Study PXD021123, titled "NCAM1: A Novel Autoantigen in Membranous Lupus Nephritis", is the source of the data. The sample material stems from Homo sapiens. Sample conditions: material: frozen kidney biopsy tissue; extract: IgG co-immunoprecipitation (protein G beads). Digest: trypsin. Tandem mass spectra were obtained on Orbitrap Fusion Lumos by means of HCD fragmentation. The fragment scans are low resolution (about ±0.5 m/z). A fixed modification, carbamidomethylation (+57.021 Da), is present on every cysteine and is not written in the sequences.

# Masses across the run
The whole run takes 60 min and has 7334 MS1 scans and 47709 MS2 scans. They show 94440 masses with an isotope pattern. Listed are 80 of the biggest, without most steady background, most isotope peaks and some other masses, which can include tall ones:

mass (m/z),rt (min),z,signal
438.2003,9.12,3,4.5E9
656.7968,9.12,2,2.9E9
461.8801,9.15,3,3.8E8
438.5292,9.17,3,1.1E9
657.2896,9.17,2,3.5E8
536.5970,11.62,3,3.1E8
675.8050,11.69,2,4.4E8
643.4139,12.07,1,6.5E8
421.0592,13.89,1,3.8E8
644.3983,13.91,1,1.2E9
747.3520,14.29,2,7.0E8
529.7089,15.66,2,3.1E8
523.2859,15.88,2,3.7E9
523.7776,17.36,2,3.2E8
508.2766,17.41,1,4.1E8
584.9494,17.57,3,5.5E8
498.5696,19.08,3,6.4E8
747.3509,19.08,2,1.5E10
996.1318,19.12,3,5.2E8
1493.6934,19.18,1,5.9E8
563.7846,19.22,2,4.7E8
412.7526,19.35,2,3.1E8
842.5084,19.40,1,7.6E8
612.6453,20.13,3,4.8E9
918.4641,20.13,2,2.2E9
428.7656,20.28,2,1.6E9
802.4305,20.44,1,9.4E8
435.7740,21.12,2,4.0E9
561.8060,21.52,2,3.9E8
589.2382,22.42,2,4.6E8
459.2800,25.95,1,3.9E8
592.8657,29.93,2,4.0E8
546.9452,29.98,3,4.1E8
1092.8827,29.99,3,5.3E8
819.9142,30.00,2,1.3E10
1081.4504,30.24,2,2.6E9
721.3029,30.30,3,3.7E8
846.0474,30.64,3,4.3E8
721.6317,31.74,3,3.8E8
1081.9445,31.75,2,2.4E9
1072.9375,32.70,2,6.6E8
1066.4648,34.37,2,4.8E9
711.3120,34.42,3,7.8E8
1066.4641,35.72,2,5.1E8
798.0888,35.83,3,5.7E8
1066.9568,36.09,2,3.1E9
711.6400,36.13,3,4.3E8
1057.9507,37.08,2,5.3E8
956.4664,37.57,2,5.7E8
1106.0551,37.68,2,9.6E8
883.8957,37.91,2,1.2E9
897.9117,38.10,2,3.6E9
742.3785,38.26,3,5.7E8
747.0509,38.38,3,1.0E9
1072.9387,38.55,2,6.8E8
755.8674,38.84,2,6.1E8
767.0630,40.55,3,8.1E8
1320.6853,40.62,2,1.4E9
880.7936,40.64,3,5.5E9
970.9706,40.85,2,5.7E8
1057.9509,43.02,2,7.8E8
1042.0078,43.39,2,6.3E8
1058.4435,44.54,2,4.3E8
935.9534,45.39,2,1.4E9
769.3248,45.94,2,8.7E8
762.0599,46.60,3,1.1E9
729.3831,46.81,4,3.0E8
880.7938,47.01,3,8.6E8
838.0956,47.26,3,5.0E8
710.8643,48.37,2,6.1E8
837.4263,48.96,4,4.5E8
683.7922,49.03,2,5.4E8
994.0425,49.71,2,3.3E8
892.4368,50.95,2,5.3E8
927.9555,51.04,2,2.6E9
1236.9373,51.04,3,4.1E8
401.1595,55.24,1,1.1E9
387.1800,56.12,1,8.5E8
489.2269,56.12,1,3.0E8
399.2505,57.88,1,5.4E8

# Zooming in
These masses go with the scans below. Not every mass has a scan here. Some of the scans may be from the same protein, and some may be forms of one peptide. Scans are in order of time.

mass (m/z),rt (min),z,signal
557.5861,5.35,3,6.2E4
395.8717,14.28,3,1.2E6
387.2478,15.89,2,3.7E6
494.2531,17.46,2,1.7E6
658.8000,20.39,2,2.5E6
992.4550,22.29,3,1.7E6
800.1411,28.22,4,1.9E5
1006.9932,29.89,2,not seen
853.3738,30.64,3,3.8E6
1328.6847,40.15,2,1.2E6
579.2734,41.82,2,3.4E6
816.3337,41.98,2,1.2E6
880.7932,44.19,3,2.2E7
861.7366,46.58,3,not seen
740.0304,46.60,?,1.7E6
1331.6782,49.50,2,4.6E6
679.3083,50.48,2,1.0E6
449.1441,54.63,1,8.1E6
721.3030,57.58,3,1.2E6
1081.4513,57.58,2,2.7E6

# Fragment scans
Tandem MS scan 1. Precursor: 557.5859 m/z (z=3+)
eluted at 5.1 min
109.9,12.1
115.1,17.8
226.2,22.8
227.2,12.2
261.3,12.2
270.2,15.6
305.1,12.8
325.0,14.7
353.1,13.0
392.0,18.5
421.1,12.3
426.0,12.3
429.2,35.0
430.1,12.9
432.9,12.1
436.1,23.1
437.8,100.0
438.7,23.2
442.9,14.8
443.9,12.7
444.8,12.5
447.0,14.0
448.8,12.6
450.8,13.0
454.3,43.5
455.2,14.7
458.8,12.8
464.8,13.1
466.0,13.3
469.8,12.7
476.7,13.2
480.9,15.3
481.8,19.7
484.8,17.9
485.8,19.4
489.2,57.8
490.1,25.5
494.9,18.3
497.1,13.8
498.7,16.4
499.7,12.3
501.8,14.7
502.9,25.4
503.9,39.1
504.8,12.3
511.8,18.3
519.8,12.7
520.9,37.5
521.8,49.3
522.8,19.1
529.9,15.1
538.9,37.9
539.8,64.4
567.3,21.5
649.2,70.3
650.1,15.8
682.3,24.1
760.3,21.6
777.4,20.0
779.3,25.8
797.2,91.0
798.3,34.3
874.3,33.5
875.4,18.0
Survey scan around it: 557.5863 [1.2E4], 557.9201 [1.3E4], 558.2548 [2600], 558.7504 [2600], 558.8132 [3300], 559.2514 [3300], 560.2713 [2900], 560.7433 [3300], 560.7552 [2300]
What each peak is: 109.9: imm H | 305.1: y3 | 325.0: a3 or y6++ | 353.1: b3 | 392.0: y4 | 436.1: b4-H2O | 437.8: y8++ | 454.3: b4 | 455.2: b4 isotope | 489.2: y5 | 490.1: y5 isotope | 511.8: b9++ | 567.3: b5 | 649.2: y6 | 650.1: y6 isotope | 682.3: b6 | 777.4: y7 | 797.2: b7 | 798.3: b7 isotope | 874.3: y8 | 875.4: y8 isotope
Best candidate: HSQTIDDPQCPSGTK - 99%

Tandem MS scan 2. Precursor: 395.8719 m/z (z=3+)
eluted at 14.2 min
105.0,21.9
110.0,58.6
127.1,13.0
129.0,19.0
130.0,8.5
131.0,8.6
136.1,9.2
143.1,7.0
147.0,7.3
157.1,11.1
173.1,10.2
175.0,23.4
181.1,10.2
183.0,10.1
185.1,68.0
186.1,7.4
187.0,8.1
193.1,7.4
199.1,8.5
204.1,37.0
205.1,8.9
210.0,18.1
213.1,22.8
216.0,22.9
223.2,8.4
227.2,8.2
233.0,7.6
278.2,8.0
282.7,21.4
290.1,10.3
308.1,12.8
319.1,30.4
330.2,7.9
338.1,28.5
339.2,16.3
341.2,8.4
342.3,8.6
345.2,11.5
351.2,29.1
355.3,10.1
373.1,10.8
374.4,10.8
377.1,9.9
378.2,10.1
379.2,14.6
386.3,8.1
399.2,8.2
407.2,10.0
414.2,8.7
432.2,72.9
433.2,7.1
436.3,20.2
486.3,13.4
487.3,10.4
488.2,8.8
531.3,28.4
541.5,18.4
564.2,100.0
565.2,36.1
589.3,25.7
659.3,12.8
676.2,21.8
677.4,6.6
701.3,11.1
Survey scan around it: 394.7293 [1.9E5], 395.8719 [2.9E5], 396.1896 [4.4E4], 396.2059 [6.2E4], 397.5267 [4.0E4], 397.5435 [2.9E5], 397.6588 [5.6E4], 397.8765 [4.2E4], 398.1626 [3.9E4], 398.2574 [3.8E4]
What each peak is: 110.0: imm H | 136.1: imm Y | 157.1: y1-H2O | 175.0: y1 | 199.1: b2-NH3 | 216.0: b2 | 338.1: y2 | 351.2: y5++ or b7-H2O++ | 436.3: y7++ | 564.2: y4 | 565.2: y4 isotope | 701.3: y5
Best candidate: SQVGLHPEYR - 99%

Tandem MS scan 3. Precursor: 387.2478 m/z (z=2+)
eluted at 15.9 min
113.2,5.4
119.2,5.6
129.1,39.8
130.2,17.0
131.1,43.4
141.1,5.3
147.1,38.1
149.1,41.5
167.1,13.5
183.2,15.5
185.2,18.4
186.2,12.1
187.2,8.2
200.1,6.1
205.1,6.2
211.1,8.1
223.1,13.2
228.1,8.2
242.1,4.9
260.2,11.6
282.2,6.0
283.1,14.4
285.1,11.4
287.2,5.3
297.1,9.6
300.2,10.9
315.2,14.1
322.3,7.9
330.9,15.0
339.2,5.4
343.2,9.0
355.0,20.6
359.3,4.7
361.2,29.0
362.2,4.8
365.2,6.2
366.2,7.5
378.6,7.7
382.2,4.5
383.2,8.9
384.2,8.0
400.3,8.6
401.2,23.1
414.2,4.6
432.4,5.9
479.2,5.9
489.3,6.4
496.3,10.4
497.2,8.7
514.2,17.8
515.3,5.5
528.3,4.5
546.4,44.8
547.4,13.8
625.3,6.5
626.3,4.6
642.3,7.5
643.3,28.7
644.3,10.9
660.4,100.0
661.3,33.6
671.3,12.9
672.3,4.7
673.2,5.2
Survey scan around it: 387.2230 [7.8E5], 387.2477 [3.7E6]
What each peak is: 129.1: y1-H2O | 147.1: y1 | 200.1: a2 | 211.1: b2-NH3 | 228.1: b2 | 242.1: y2-H2O | 260.2: y2 | 285.1: b3 | 330.9: y6++ | 343.2: y3-H2O | 361.2: y3 | 362.2: y3 isotope | 489.3: y4 | 496.3: b5-H2O | 514.2: b5 | 515.3: b5 isotope | 528.3: y5-H2O | 546.4: y5 | 547.4: y5 isotope | 642.3: y6-H2O | 660.4: y6 | 661.3: y6 isotope
Best candidate: INGKTLK - 50% / LNGKTLK - 50%
These differ only by I and L, which have the same mass.

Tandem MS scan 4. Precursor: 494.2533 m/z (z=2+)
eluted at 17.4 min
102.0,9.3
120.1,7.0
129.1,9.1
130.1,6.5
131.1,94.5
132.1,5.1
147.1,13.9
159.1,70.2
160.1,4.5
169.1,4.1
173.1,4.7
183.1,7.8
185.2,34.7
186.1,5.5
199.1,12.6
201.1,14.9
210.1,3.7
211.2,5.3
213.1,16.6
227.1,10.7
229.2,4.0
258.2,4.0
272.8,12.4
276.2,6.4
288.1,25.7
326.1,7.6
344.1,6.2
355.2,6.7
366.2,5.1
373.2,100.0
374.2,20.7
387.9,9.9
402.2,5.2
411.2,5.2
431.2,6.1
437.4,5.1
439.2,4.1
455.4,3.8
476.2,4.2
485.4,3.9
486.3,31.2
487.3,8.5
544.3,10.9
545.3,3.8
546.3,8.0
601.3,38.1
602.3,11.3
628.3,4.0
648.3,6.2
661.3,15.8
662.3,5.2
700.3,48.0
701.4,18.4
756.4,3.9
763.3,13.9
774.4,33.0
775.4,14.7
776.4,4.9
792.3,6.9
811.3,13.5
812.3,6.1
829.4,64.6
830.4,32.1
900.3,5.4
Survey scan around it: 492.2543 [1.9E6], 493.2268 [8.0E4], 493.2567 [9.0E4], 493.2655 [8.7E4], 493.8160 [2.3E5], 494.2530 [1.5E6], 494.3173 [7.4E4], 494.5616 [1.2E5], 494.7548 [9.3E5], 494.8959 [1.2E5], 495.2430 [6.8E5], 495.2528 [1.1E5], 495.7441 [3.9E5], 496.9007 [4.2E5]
What each peak is: 129.1: y1-H2O | 131.1: a2 | 147.1: y1 | 159.1: b2 | 258.2: y2-H2O | 276.2: y2 | 288.1: b3 | 355.2: y3-H2O | 373.2: y3 | 374.2: y3 isotope | 485.4: p-H2O++ | 486.3: y4 | 487.3: y4 isotope | 601.3: y5 | 602.3: y5 isotope | 700.3: y6 | 701.4: y6 isotope | 811.3: y7-H2O | 829.4: y7 | 830.4: y7 isotope | 900.3: y8
Best candidate: SAEVDLPEK - 99%

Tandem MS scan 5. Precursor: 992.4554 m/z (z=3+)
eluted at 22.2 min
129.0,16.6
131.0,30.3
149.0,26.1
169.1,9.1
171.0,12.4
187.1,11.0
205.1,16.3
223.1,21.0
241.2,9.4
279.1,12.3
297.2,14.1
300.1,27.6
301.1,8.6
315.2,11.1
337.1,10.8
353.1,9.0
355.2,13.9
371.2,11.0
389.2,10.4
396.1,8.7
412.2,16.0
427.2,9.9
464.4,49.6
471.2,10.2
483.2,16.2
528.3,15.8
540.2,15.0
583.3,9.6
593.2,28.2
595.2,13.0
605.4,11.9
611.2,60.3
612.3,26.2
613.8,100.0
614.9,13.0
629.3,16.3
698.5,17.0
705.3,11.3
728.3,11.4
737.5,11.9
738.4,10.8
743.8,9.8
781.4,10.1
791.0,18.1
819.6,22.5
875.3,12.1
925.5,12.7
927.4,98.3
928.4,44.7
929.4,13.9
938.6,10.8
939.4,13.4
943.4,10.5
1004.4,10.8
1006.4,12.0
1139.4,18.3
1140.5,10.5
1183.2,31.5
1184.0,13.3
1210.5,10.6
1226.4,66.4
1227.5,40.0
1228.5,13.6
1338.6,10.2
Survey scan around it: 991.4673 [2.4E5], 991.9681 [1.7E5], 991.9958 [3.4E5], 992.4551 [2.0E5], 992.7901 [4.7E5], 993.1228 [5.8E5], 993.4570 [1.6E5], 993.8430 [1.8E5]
What each peak is: 171.0: b2 | 315.2: y7++ | 412.2: b5 | 464.4: y10++ | 471.2: y5 | 483.2: b6 | 528.3: y6 | 540.2: b7 | 583.3: a8 | 593.2: b8-H2O | 611.2: b8 | 613.8: y13++ | 629.3: y7 | 698.5: b16++ | 781.4: b10 | 791.0: y17++ | 819.6: y18++ | 927.4: y10 | 928.4: y10 isotope | 1006.4: b12 | 1183.2: y25++ | 1210.5: b14 | 1226.4: y13 | 1227.5: y13 isotope | 1338.6: b15
Best candidate: GP[Oxidation]P[Oxidation]GAAGAP[Oxidation]GPQGFQGPAGEP[Oxidation]GEP[Oxidation]GQTGPAGAR - 75%

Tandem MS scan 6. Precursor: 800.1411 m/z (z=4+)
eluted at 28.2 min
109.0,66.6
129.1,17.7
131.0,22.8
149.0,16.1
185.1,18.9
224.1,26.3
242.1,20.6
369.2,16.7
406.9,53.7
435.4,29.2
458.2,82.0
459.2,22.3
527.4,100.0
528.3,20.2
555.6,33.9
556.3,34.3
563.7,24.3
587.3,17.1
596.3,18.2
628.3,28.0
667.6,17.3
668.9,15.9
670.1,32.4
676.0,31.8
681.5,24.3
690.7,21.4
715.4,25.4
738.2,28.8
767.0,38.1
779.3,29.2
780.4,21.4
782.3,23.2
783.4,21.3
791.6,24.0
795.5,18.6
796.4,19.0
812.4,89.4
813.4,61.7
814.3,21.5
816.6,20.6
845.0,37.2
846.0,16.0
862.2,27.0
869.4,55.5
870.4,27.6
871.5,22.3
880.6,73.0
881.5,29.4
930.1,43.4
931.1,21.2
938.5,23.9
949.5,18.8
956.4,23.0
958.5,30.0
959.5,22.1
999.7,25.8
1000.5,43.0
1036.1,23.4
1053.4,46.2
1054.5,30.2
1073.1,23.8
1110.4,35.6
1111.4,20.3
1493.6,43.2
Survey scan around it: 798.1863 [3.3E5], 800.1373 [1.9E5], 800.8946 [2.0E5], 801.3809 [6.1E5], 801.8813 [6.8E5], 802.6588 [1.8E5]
What each peak is: 224.1: b3-H2O | 242.1: b3 | 406.9: y8++ | 435.4: y9++ | 458.2: y4 | 459.2: y4 isotope | 527.4: y11++ | 555.6: y12++ | 628.3: y6 | 715.4: y7 | 767.0: b17++ | 812.4: y8 | 816.6: b18++ | 845.0: b19++ | 869.4: y9 | 870.4: y9 isotope | 880.6: b20++ | 930.1: b21++ | 938.5: y10-H2O | 949.5: b11 or b22-H2O++ | 956.4: y10 | 958.5: b22++ | 1053.4: y11 | 1054.5: y11 isotope | 1073.1: b25++ | 1110.4: y12 | 1111.4: y12 isotope
Best candidate: GPSGPP[Oxidation]GPDGNKGEP[Oxidation]GVVGAVGTAGPSGPSGLPGER - 30%

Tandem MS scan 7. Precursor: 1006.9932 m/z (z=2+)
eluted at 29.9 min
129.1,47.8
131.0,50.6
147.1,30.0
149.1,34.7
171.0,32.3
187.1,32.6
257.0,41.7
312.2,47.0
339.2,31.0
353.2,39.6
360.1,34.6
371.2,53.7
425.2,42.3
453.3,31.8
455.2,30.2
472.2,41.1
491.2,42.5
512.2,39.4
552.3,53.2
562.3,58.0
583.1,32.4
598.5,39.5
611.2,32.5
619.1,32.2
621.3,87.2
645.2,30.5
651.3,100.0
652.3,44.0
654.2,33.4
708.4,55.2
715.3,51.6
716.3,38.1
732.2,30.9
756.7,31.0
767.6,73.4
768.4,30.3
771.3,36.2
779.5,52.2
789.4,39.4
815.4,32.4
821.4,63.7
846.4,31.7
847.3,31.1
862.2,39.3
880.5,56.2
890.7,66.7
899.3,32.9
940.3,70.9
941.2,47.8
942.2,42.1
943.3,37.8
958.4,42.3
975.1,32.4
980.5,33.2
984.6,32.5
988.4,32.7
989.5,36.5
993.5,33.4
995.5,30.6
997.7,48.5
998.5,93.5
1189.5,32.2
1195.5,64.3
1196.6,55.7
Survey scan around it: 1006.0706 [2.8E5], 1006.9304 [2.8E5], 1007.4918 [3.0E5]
What each peak is: 312.2: y2 | 425.2: y3 | 455.2: b4-NH3 | 472.2: b4 | 621.3: y5 | 708.4: y6 | 715.3: b7 | 821.4: y7
Best candidate: SQQQADGSFQDLSPVIHR - 75%

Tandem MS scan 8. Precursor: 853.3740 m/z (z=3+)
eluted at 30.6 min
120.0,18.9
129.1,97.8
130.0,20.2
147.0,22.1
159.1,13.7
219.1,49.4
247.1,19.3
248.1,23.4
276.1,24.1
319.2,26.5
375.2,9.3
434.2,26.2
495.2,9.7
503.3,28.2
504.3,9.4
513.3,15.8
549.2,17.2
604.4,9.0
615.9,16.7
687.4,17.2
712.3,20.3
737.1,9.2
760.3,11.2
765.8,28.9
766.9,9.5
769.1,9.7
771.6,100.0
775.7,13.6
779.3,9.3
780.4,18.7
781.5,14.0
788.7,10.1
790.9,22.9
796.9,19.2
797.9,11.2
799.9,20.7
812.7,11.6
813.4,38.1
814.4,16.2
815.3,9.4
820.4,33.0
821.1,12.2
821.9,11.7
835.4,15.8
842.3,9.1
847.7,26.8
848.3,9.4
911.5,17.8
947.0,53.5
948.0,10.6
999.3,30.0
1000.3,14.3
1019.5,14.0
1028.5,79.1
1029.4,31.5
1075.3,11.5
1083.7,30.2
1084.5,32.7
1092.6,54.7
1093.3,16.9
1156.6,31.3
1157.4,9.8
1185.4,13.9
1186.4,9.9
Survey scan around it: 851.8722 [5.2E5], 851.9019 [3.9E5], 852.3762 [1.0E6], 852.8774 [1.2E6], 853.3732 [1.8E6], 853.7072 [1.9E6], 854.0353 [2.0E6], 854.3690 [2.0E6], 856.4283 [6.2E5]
What each peak is: 120.0: imm F | 129.1: y1-H2O | 147.0: y1 | 159.1: imm W | 219.1: a2 | 247.1: b2 | 248.1: y2 | 319.2: y3 | 375.2: b3 | 434.2: y4 | 503.3: b4 | 504.3: b4 isotope | 549.2: y5 | 687.4: b12++ | 712.3: y6 | 771.6: y20+++ or b14-H2O++ | 780.4: b14++ | 813.4: y7 | 814.4: y7 isotope | 820.4: y21+++ | 911.5: y16++ | 947.0: y17++ | 999.3: y8 | 1000.3: y8 isotope | 1019.5: y18-H2O++ | 1028.5: y18++ | 1084.5: b9-H2O | 1092.6: y19++ | 1156.6: y20++ | 1185.4: y10 | 1186.4: y10 isotope
Best candidate: VFKQYANDNGVDGEWTYDDATK with a sodium ion in place of a proton (+21.982 Da); the site is not settled - 90%

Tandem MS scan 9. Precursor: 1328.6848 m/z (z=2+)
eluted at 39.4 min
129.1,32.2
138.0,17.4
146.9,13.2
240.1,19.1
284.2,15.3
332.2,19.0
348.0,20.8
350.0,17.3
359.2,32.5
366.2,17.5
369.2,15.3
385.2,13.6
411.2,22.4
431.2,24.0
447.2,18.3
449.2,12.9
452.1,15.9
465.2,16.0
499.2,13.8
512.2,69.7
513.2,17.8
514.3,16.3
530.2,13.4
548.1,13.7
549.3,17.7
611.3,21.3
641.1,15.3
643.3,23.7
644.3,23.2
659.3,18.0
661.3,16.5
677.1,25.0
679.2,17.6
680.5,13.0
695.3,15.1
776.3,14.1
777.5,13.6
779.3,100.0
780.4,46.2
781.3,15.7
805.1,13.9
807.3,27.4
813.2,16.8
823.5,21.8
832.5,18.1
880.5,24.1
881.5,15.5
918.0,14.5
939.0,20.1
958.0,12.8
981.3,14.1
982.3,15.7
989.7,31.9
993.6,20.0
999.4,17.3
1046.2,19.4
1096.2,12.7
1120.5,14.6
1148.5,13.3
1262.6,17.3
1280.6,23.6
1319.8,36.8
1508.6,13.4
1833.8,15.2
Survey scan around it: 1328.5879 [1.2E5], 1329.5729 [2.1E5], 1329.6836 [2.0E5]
What each peak is: -
Best candidate: unknown

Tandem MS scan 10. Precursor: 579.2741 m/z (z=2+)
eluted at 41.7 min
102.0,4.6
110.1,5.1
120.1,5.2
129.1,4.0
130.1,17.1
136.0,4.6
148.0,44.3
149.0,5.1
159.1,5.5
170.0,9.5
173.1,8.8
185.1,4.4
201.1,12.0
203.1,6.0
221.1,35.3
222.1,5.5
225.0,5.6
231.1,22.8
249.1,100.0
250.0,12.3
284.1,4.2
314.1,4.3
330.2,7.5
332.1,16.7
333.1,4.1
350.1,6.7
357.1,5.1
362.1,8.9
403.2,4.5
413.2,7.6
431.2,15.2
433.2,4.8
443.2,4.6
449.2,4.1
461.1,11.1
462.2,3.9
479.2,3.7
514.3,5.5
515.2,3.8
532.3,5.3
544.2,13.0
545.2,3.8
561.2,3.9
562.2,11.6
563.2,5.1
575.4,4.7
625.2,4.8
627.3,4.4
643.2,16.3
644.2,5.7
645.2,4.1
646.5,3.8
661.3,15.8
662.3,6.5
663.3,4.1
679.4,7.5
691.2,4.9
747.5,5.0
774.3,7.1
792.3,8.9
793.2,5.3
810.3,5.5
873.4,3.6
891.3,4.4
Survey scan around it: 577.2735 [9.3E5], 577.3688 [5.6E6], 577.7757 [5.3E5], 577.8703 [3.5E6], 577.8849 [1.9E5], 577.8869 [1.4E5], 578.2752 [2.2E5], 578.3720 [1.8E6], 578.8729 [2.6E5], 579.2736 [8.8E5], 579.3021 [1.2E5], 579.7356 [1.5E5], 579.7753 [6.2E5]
What each peak is: 120.1: imm F | 130.1: y1-H2O | 148.0: y1 | 221.1: a2 | 231.1: b2-H2O or y2-H2O | 249.1: y2 or b2 | 330.2: y3-H2O | 332.1: b3-H2O | 350.1: b3 | 431.2: b4-H2O | 449.2: b4 | 461.1: y4-H2O | 462.2: y4-H2O isotope | 479.2: y4 | 532.3: b5-H2O | 661.3: b6-H2O | 662.3: b6-H2O isotope | 679.4: b6 | 691.2: y6-H2O | 792.3: b7-H2O | 793.2: b7-H2O isotope | 810.3: b7
Best candidate: TFTVTEMVTE - 99%

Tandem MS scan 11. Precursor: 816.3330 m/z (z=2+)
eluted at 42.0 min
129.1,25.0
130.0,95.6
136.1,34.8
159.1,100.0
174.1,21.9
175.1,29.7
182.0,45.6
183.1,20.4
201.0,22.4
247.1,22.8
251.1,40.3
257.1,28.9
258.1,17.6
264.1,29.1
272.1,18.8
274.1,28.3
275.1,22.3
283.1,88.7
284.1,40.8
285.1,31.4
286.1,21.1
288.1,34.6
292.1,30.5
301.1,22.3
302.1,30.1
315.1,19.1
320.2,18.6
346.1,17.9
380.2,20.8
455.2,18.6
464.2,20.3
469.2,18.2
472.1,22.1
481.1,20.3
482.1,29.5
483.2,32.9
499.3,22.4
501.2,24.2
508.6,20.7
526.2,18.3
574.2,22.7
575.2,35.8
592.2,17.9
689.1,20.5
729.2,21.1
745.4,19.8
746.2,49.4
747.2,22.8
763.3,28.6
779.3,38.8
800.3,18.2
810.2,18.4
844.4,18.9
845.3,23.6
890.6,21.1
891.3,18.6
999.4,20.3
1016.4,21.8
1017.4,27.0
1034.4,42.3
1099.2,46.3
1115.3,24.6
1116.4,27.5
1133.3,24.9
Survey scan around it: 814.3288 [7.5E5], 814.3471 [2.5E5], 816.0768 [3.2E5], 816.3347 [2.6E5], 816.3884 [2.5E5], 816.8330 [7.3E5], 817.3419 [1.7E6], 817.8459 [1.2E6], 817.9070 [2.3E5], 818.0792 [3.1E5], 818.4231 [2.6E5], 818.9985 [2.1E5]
What each peak is: 136.1: imm Y | 159.1: imm W | 182.0: y1 | 264.1: a2 | 274.1: b2-H2O | 283.1: y2 | 292.1: b2 | 346.1: b3-NH3 | 469.2: y3 | 574.2: b5-H2O | 575.2: b5-NH3 | 592.2: b5 | 746.2: b7-NH3 | 747.2: b7-NH3 isotope | 763.3: b7 | 844.4: b8-H2O | 845.3: b8-NH3 | 1016.4: b10-H2O | 1017.4: b10-NH3 | 1034.4: b10
Best candidate: QYANDNGVDGEWTY - 99%

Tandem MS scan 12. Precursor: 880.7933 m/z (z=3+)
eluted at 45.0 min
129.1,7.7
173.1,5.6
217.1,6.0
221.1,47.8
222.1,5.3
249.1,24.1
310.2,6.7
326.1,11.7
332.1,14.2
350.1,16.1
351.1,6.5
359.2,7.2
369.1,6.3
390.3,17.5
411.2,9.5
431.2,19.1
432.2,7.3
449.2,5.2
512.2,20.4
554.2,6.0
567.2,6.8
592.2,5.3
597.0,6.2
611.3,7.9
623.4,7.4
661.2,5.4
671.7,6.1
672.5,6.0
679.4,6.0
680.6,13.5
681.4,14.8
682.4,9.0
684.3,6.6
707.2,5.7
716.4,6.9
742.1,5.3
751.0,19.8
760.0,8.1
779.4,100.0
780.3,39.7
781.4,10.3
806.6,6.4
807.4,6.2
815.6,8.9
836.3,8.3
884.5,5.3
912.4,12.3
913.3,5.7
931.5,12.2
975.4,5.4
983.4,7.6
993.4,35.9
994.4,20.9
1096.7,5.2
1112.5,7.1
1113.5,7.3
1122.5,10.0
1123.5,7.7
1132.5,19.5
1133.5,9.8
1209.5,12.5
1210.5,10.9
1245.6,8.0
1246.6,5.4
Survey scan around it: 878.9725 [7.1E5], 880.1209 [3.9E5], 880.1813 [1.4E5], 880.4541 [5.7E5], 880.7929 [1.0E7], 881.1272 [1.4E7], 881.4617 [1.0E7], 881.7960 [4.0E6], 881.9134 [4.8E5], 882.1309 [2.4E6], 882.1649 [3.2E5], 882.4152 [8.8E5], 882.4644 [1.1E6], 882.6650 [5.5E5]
What each peak is: 129.1: y1-H2O | 221.1: a2 | 249.1: b2 | 310.2: y2 | 332.1: b3-H2O | 350.1: b3 | 390.3: y7++ | 411.2: y3 | 431.2: b4-H2O | 432.2: b4-H2O isotope | 449.2: b4 | 512.2: y4 | 611.3: y5 | 623.4: b11++ | 661.2: b6-H2O | 679.4: b6 | 680.6: b12++ | 716.4: b13++ | 751.0: b14-H2O++ | 760.0: b14++ | 779.4: y7 | 780.3: y7 isotope | 815.6: b15-H2O++ | 931.5: b17++ | 975.4: y9-H2O | 993.4: y9 | 994.4: y9 isotope | 1096.7: y20++ | 1122.5: y10 | 1123.5: y10 isotope | 1132.5: b10 | 1133.5: b10 isotope | 1209.5: y11 | 1210.5: y11 isotope | 1245.6: b11 | 1246.6: b11 isotope
Best candidate: TFTVTEKPEVIDASELTPAVTTYK - 99%

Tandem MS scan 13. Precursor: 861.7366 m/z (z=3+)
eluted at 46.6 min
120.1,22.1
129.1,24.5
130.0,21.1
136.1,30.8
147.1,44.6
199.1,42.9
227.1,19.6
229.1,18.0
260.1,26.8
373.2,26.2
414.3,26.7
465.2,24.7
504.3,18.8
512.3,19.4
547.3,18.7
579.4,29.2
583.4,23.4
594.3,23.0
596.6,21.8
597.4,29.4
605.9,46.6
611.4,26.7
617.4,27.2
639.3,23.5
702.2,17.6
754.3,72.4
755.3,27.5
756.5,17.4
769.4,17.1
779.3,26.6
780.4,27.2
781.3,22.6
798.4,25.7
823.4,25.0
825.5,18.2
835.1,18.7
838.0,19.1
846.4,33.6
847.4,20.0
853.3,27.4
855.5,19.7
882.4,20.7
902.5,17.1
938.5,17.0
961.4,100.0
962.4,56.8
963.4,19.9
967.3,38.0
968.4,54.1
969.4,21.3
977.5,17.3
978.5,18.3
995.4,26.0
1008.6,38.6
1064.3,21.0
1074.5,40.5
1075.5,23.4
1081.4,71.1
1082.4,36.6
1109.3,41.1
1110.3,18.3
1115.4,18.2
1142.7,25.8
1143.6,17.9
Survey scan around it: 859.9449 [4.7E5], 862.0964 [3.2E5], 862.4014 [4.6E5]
What each peak is: 120.1: imm F | 594.3: y5 | 611.4: b5 | 754.3: y6 | 755.3: y6 isotope | 853.3: y7 | 938.5: y15++ | 967.3: y8 | 968.4: b8 | 969.4: b8 isotope | 995.4: b16++ | 1081.4: y9 | 1082.4: y9 isotope | 1115.4: b9
Best candidate: KFSTM[Oxidation]PFLFCNINNVCNFASR - 70%

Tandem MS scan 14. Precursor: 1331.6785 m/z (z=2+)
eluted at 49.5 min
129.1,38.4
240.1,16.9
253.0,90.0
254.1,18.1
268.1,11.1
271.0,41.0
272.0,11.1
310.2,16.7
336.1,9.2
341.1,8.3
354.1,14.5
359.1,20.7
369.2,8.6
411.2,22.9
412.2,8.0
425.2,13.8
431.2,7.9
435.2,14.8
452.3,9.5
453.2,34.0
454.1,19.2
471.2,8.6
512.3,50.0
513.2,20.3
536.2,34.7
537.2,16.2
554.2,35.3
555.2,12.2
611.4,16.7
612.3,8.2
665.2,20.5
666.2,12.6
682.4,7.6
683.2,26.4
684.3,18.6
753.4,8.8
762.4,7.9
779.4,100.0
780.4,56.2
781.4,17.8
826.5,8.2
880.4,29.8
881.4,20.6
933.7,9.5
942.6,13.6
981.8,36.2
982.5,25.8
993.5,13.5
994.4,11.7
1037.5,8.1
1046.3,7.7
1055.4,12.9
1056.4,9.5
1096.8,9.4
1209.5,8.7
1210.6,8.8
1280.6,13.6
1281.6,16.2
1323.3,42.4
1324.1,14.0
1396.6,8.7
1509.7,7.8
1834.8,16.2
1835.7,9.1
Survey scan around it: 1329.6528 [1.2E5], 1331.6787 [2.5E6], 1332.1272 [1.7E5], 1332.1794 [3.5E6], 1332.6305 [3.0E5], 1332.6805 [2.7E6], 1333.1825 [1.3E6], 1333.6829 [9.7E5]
What each peak is: -
Best candidate: no confident match

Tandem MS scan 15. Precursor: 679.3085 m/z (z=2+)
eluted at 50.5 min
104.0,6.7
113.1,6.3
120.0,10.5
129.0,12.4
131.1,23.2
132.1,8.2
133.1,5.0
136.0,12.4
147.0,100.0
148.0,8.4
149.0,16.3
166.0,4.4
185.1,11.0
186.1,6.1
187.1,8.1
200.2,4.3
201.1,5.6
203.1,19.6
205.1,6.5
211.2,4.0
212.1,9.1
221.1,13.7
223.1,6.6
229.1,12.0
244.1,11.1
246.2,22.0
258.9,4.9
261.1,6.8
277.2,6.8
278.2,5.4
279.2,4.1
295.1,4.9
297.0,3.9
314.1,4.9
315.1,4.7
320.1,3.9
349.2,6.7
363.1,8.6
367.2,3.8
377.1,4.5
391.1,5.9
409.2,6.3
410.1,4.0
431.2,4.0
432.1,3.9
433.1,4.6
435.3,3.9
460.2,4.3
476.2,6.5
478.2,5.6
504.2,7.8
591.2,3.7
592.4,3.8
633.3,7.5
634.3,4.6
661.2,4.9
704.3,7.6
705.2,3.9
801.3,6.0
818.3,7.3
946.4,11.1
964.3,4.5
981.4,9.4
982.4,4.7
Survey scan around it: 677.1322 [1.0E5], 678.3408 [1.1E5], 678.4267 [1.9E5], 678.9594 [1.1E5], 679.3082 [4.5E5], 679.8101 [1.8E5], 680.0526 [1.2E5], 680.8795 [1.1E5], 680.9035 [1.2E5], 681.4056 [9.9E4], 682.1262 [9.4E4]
What each peak is: 104.0: imm M | 120.0: imm F | 129.0: b2 | 132.1: y1 | 136.0: imm Y | 229.1: y2-NH3 | 244.1: b3 | 246.2: y2 | 363.1: a4 | 377.1: y3 | 391.1: b4 | 476.2: a5 | 504.2: b5 | 633.3: b6 | 704.3: b7 | 705.2: b7 isotope | 801.3: b8-NH3 | 818.3: b8 | 964.3: b9-NH3 | 981.4: b9 | 982.4: b9 isotope
Best candidate: AGDFLEANYMNL - 99%

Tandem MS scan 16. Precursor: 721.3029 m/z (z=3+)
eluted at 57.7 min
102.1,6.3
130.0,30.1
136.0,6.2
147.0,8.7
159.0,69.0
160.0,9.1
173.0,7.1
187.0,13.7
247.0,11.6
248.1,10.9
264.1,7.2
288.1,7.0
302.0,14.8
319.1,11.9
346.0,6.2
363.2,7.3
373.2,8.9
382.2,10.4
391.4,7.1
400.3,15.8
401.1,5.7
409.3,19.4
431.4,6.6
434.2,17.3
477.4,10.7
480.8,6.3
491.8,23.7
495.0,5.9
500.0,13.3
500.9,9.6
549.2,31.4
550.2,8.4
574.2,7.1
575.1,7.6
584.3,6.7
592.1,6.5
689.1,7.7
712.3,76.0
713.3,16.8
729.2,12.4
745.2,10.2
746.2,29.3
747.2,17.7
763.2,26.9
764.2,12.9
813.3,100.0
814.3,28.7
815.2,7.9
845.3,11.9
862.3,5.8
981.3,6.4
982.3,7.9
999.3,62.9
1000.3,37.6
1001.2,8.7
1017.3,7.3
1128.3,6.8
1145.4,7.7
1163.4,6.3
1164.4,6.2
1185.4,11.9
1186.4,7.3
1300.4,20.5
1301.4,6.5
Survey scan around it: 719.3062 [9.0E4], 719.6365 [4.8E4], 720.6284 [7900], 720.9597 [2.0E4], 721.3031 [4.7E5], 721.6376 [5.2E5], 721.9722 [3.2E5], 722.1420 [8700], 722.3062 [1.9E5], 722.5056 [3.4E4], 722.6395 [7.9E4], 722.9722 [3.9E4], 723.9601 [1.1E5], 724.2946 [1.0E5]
Compared with scan 11, the neutral mass is about 530.24 Da heavier. Recurring here: that scan's b5 and b7. Moved by the same mass: scan 11's y1 to 712.3 (y6 here), y2 to 813.3 (y7 here), y3 to 999.3 (y8 here).
What each peak is: 130.0: y1-NH3 | 136.0: imm Y | 147.0: y1 | 159.0: imm W | 248.1: y2 | 264.1: a2 | 302.0: y3-NH3 | 319.1: y3 | 346.0: b3-NH3 | 363.2: b3 | 382.2: b7++ | 434.2: y4 | 549.2: y5 | 550.2: y5 isotope | 574.2: b5-H2O | 575.1: b5-NH3 | 584.3: y10-H2O++ | 592.1: b5 | 689.1: b6-NH3 | 712.3: y6 | 713.3: y6 isotope | 729.2: y13++ | 745.2: b7-H2O | 746.2: b7-NH3 | 747.2: b7-NH3 isotope | 763.2: b7 | 764.2: b7 isotope | 813.3: y7 | 814.3: y7 isotope | 845.3: b8-NH3 | 862.3: b8 | 981.3: y8-H2O | 982.3: y8-NH3 | 999.3: y8 | 1000.3: y8 isotope | 1128.3: y9 | 1145.4: b11-H2O | 1163.4: b11 | 1185.4: y10 | 1186.4: y10 isotope | 1300.4: y11 | 1301.4: y11 isotope
Best candidate: QYANDNGVDGEWTYDDATK - 99%

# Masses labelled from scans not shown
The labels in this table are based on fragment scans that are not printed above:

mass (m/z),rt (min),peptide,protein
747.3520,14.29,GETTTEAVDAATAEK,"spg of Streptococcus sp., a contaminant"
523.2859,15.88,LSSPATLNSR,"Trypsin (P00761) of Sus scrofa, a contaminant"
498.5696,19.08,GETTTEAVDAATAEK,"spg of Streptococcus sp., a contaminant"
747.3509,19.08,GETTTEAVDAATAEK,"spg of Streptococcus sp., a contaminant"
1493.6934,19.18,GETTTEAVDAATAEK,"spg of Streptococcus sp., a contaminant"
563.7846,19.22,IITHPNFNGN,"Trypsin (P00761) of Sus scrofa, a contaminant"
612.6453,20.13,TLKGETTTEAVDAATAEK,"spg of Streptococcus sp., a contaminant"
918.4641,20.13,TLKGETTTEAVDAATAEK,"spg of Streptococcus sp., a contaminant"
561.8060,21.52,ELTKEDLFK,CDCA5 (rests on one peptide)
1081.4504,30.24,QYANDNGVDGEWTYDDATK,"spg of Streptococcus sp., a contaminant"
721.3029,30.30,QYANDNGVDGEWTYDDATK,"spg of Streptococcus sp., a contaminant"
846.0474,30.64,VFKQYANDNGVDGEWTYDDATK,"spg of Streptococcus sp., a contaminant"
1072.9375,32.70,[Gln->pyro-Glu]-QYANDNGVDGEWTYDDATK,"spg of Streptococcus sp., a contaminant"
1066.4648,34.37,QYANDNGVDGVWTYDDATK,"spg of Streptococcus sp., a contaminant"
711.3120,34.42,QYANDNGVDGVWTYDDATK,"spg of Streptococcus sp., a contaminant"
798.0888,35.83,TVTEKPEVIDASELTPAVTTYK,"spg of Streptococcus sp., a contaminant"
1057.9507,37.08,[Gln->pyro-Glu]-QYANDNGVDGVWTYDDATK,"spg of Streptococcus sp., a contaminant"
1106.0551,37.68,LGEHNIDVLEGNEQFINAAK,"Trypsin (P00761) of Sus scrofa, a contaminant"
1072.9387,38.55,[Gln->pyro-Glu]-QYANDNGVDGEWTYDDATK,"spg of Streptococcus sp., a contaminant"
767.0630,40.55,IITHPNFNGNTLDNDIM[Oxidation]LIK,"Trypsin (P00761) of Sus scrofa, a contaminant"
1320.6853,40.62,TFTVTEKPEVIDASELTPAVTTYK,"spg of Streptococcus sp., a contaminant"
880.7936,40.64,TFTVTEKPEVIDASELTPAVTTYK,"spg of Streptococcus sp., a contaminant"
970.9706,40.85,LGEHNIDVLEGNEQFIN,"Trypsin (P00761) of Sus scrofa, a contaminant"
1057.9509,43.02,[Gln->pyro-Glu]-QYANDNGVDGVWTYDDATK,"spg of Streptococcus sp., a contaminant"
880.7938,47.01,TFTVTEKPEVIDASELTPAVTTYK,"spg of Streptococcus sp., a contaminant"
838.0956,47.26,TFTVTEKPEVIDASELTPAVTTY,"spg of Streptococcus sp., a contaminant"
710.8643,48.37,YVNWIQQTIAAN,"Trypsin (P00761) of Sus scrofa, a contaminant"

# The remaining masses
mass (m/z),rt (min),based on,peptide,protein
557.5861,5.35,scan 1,HSQTIDDPQCPSGTK,COL4A1
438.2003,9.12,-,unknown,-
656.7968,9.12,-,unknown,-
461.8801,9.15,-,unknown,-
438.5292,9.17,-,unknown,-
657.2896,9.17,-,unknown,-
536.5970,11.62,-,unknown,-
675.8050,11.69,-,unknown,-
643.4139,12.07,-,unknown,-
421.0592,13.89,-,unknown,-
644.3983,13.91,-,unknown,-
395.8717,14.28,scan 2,SQVGLHPEYR,EXT2
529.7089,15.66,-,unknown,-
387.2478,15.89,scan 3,INGKTLK (I or L uncertain),"spg of Streptococcus sp., a contaminant"
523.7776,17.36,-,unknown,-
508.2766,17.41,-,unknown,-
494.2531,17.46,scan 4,SAEVDLPEK,EXT2
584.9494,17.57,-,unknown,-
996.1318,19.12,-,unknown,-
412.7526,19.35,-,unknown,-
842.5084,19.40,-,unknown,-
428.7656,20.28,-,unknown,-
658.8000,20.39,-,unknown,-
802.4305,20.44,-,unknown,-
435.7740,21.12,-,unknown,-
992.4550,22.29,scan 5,GP[Oxidation]P[Oxidation]GAAGAP[Oxidation]GPQGFQGPAGEP[Oxidation]GEP[Oxidation]GQTGPAGAR (uncertain),"COL1A2, if the peptide is right"
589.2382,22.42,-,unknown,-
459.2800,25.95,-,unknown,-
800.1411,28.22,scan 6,GPSGPP[Oxidation]GPDGNKGEP[Oxidation]GVVGAVGTAGPSGPSGLPGER (only a guess),"COL1A2, if the peptide is right"
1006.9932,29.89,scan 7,SQQQADGSFQDLSPVIHR (uncertain),"C4B, if the peptide is right"
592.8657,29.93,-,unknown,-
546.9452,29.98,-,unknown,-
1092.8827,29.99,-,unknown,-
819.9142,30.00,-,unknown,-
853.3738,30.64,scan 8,VFKQYANDNGVDGEWTYDDATK + a sodium ion in place of a proton (+21.982 Da) (site open),"spg of Streptococcus sp., a contaminant"
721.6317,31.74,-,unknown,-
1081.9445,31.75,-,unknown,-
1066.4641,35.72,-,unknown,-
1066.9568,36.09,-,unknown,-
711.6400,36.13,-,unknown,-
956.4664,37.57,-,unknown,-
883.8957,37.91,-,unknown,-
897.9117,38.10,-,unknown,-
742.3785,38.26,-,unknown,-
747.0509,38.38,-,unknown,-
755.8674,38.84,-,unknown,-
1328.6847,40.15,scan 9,unknown,-
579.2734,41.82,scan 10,TFTVTEMVTE,"spg of Streptococcus sp., a contaminant"
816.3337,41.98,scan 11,QYANDNGVDGEWTY,"spg of Streptococcus sp., a contaminant"
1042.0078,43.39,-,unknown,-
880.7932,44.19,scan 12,TFTVTEKPEVIDASELTPAVTTYK,"spg of Streptococcus sp., a contaminant"
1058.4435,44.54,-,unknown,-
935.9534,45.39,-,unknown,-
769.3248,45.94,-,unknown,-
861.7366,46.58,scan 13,KFSTM[Oxidation]PFLFCNINNVCNFASR (uncertain),"COL4A1, if the peptide is right"
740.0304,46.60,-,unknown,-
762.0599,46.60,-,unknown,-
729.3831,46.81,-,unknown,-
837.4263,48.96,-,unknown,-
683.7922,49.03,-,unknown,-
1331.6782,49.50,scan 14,unknown,-
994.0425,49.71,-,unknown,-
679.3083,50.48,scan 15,AGDFLEANYMNL,C3
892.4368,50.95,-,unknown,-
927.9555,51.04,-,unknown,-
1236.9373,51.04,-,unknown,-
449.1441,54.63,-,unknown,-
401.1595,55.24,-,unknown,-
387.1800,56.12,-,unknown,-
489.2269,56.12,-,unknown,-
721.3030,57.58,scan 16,QYANDNGVDGEWTYDDATK,"spg of Streptococcus sp., a contaminant"
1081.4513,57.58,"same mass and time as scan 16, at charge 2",QYANDNGVDGEWTYDDATK,"spg of Streptococcus sp., a contaminant"
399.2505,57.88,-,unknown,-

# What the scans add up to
- Scans 2 and 4: 2 peptides of Exostosin-2 (EXT2, Q93063). These scans cover residues 237-245 and 257-266 of its 718 residues.
- Scans 3, 8, 10, 11, 12 and 16: 6 peptides of Immunoglobulin G-binding protein G (spg, P06654, Streptococcus sp.), a common contaminant. These scans cover residues 233-239, 255-300 and 347-356 of its 448 residues.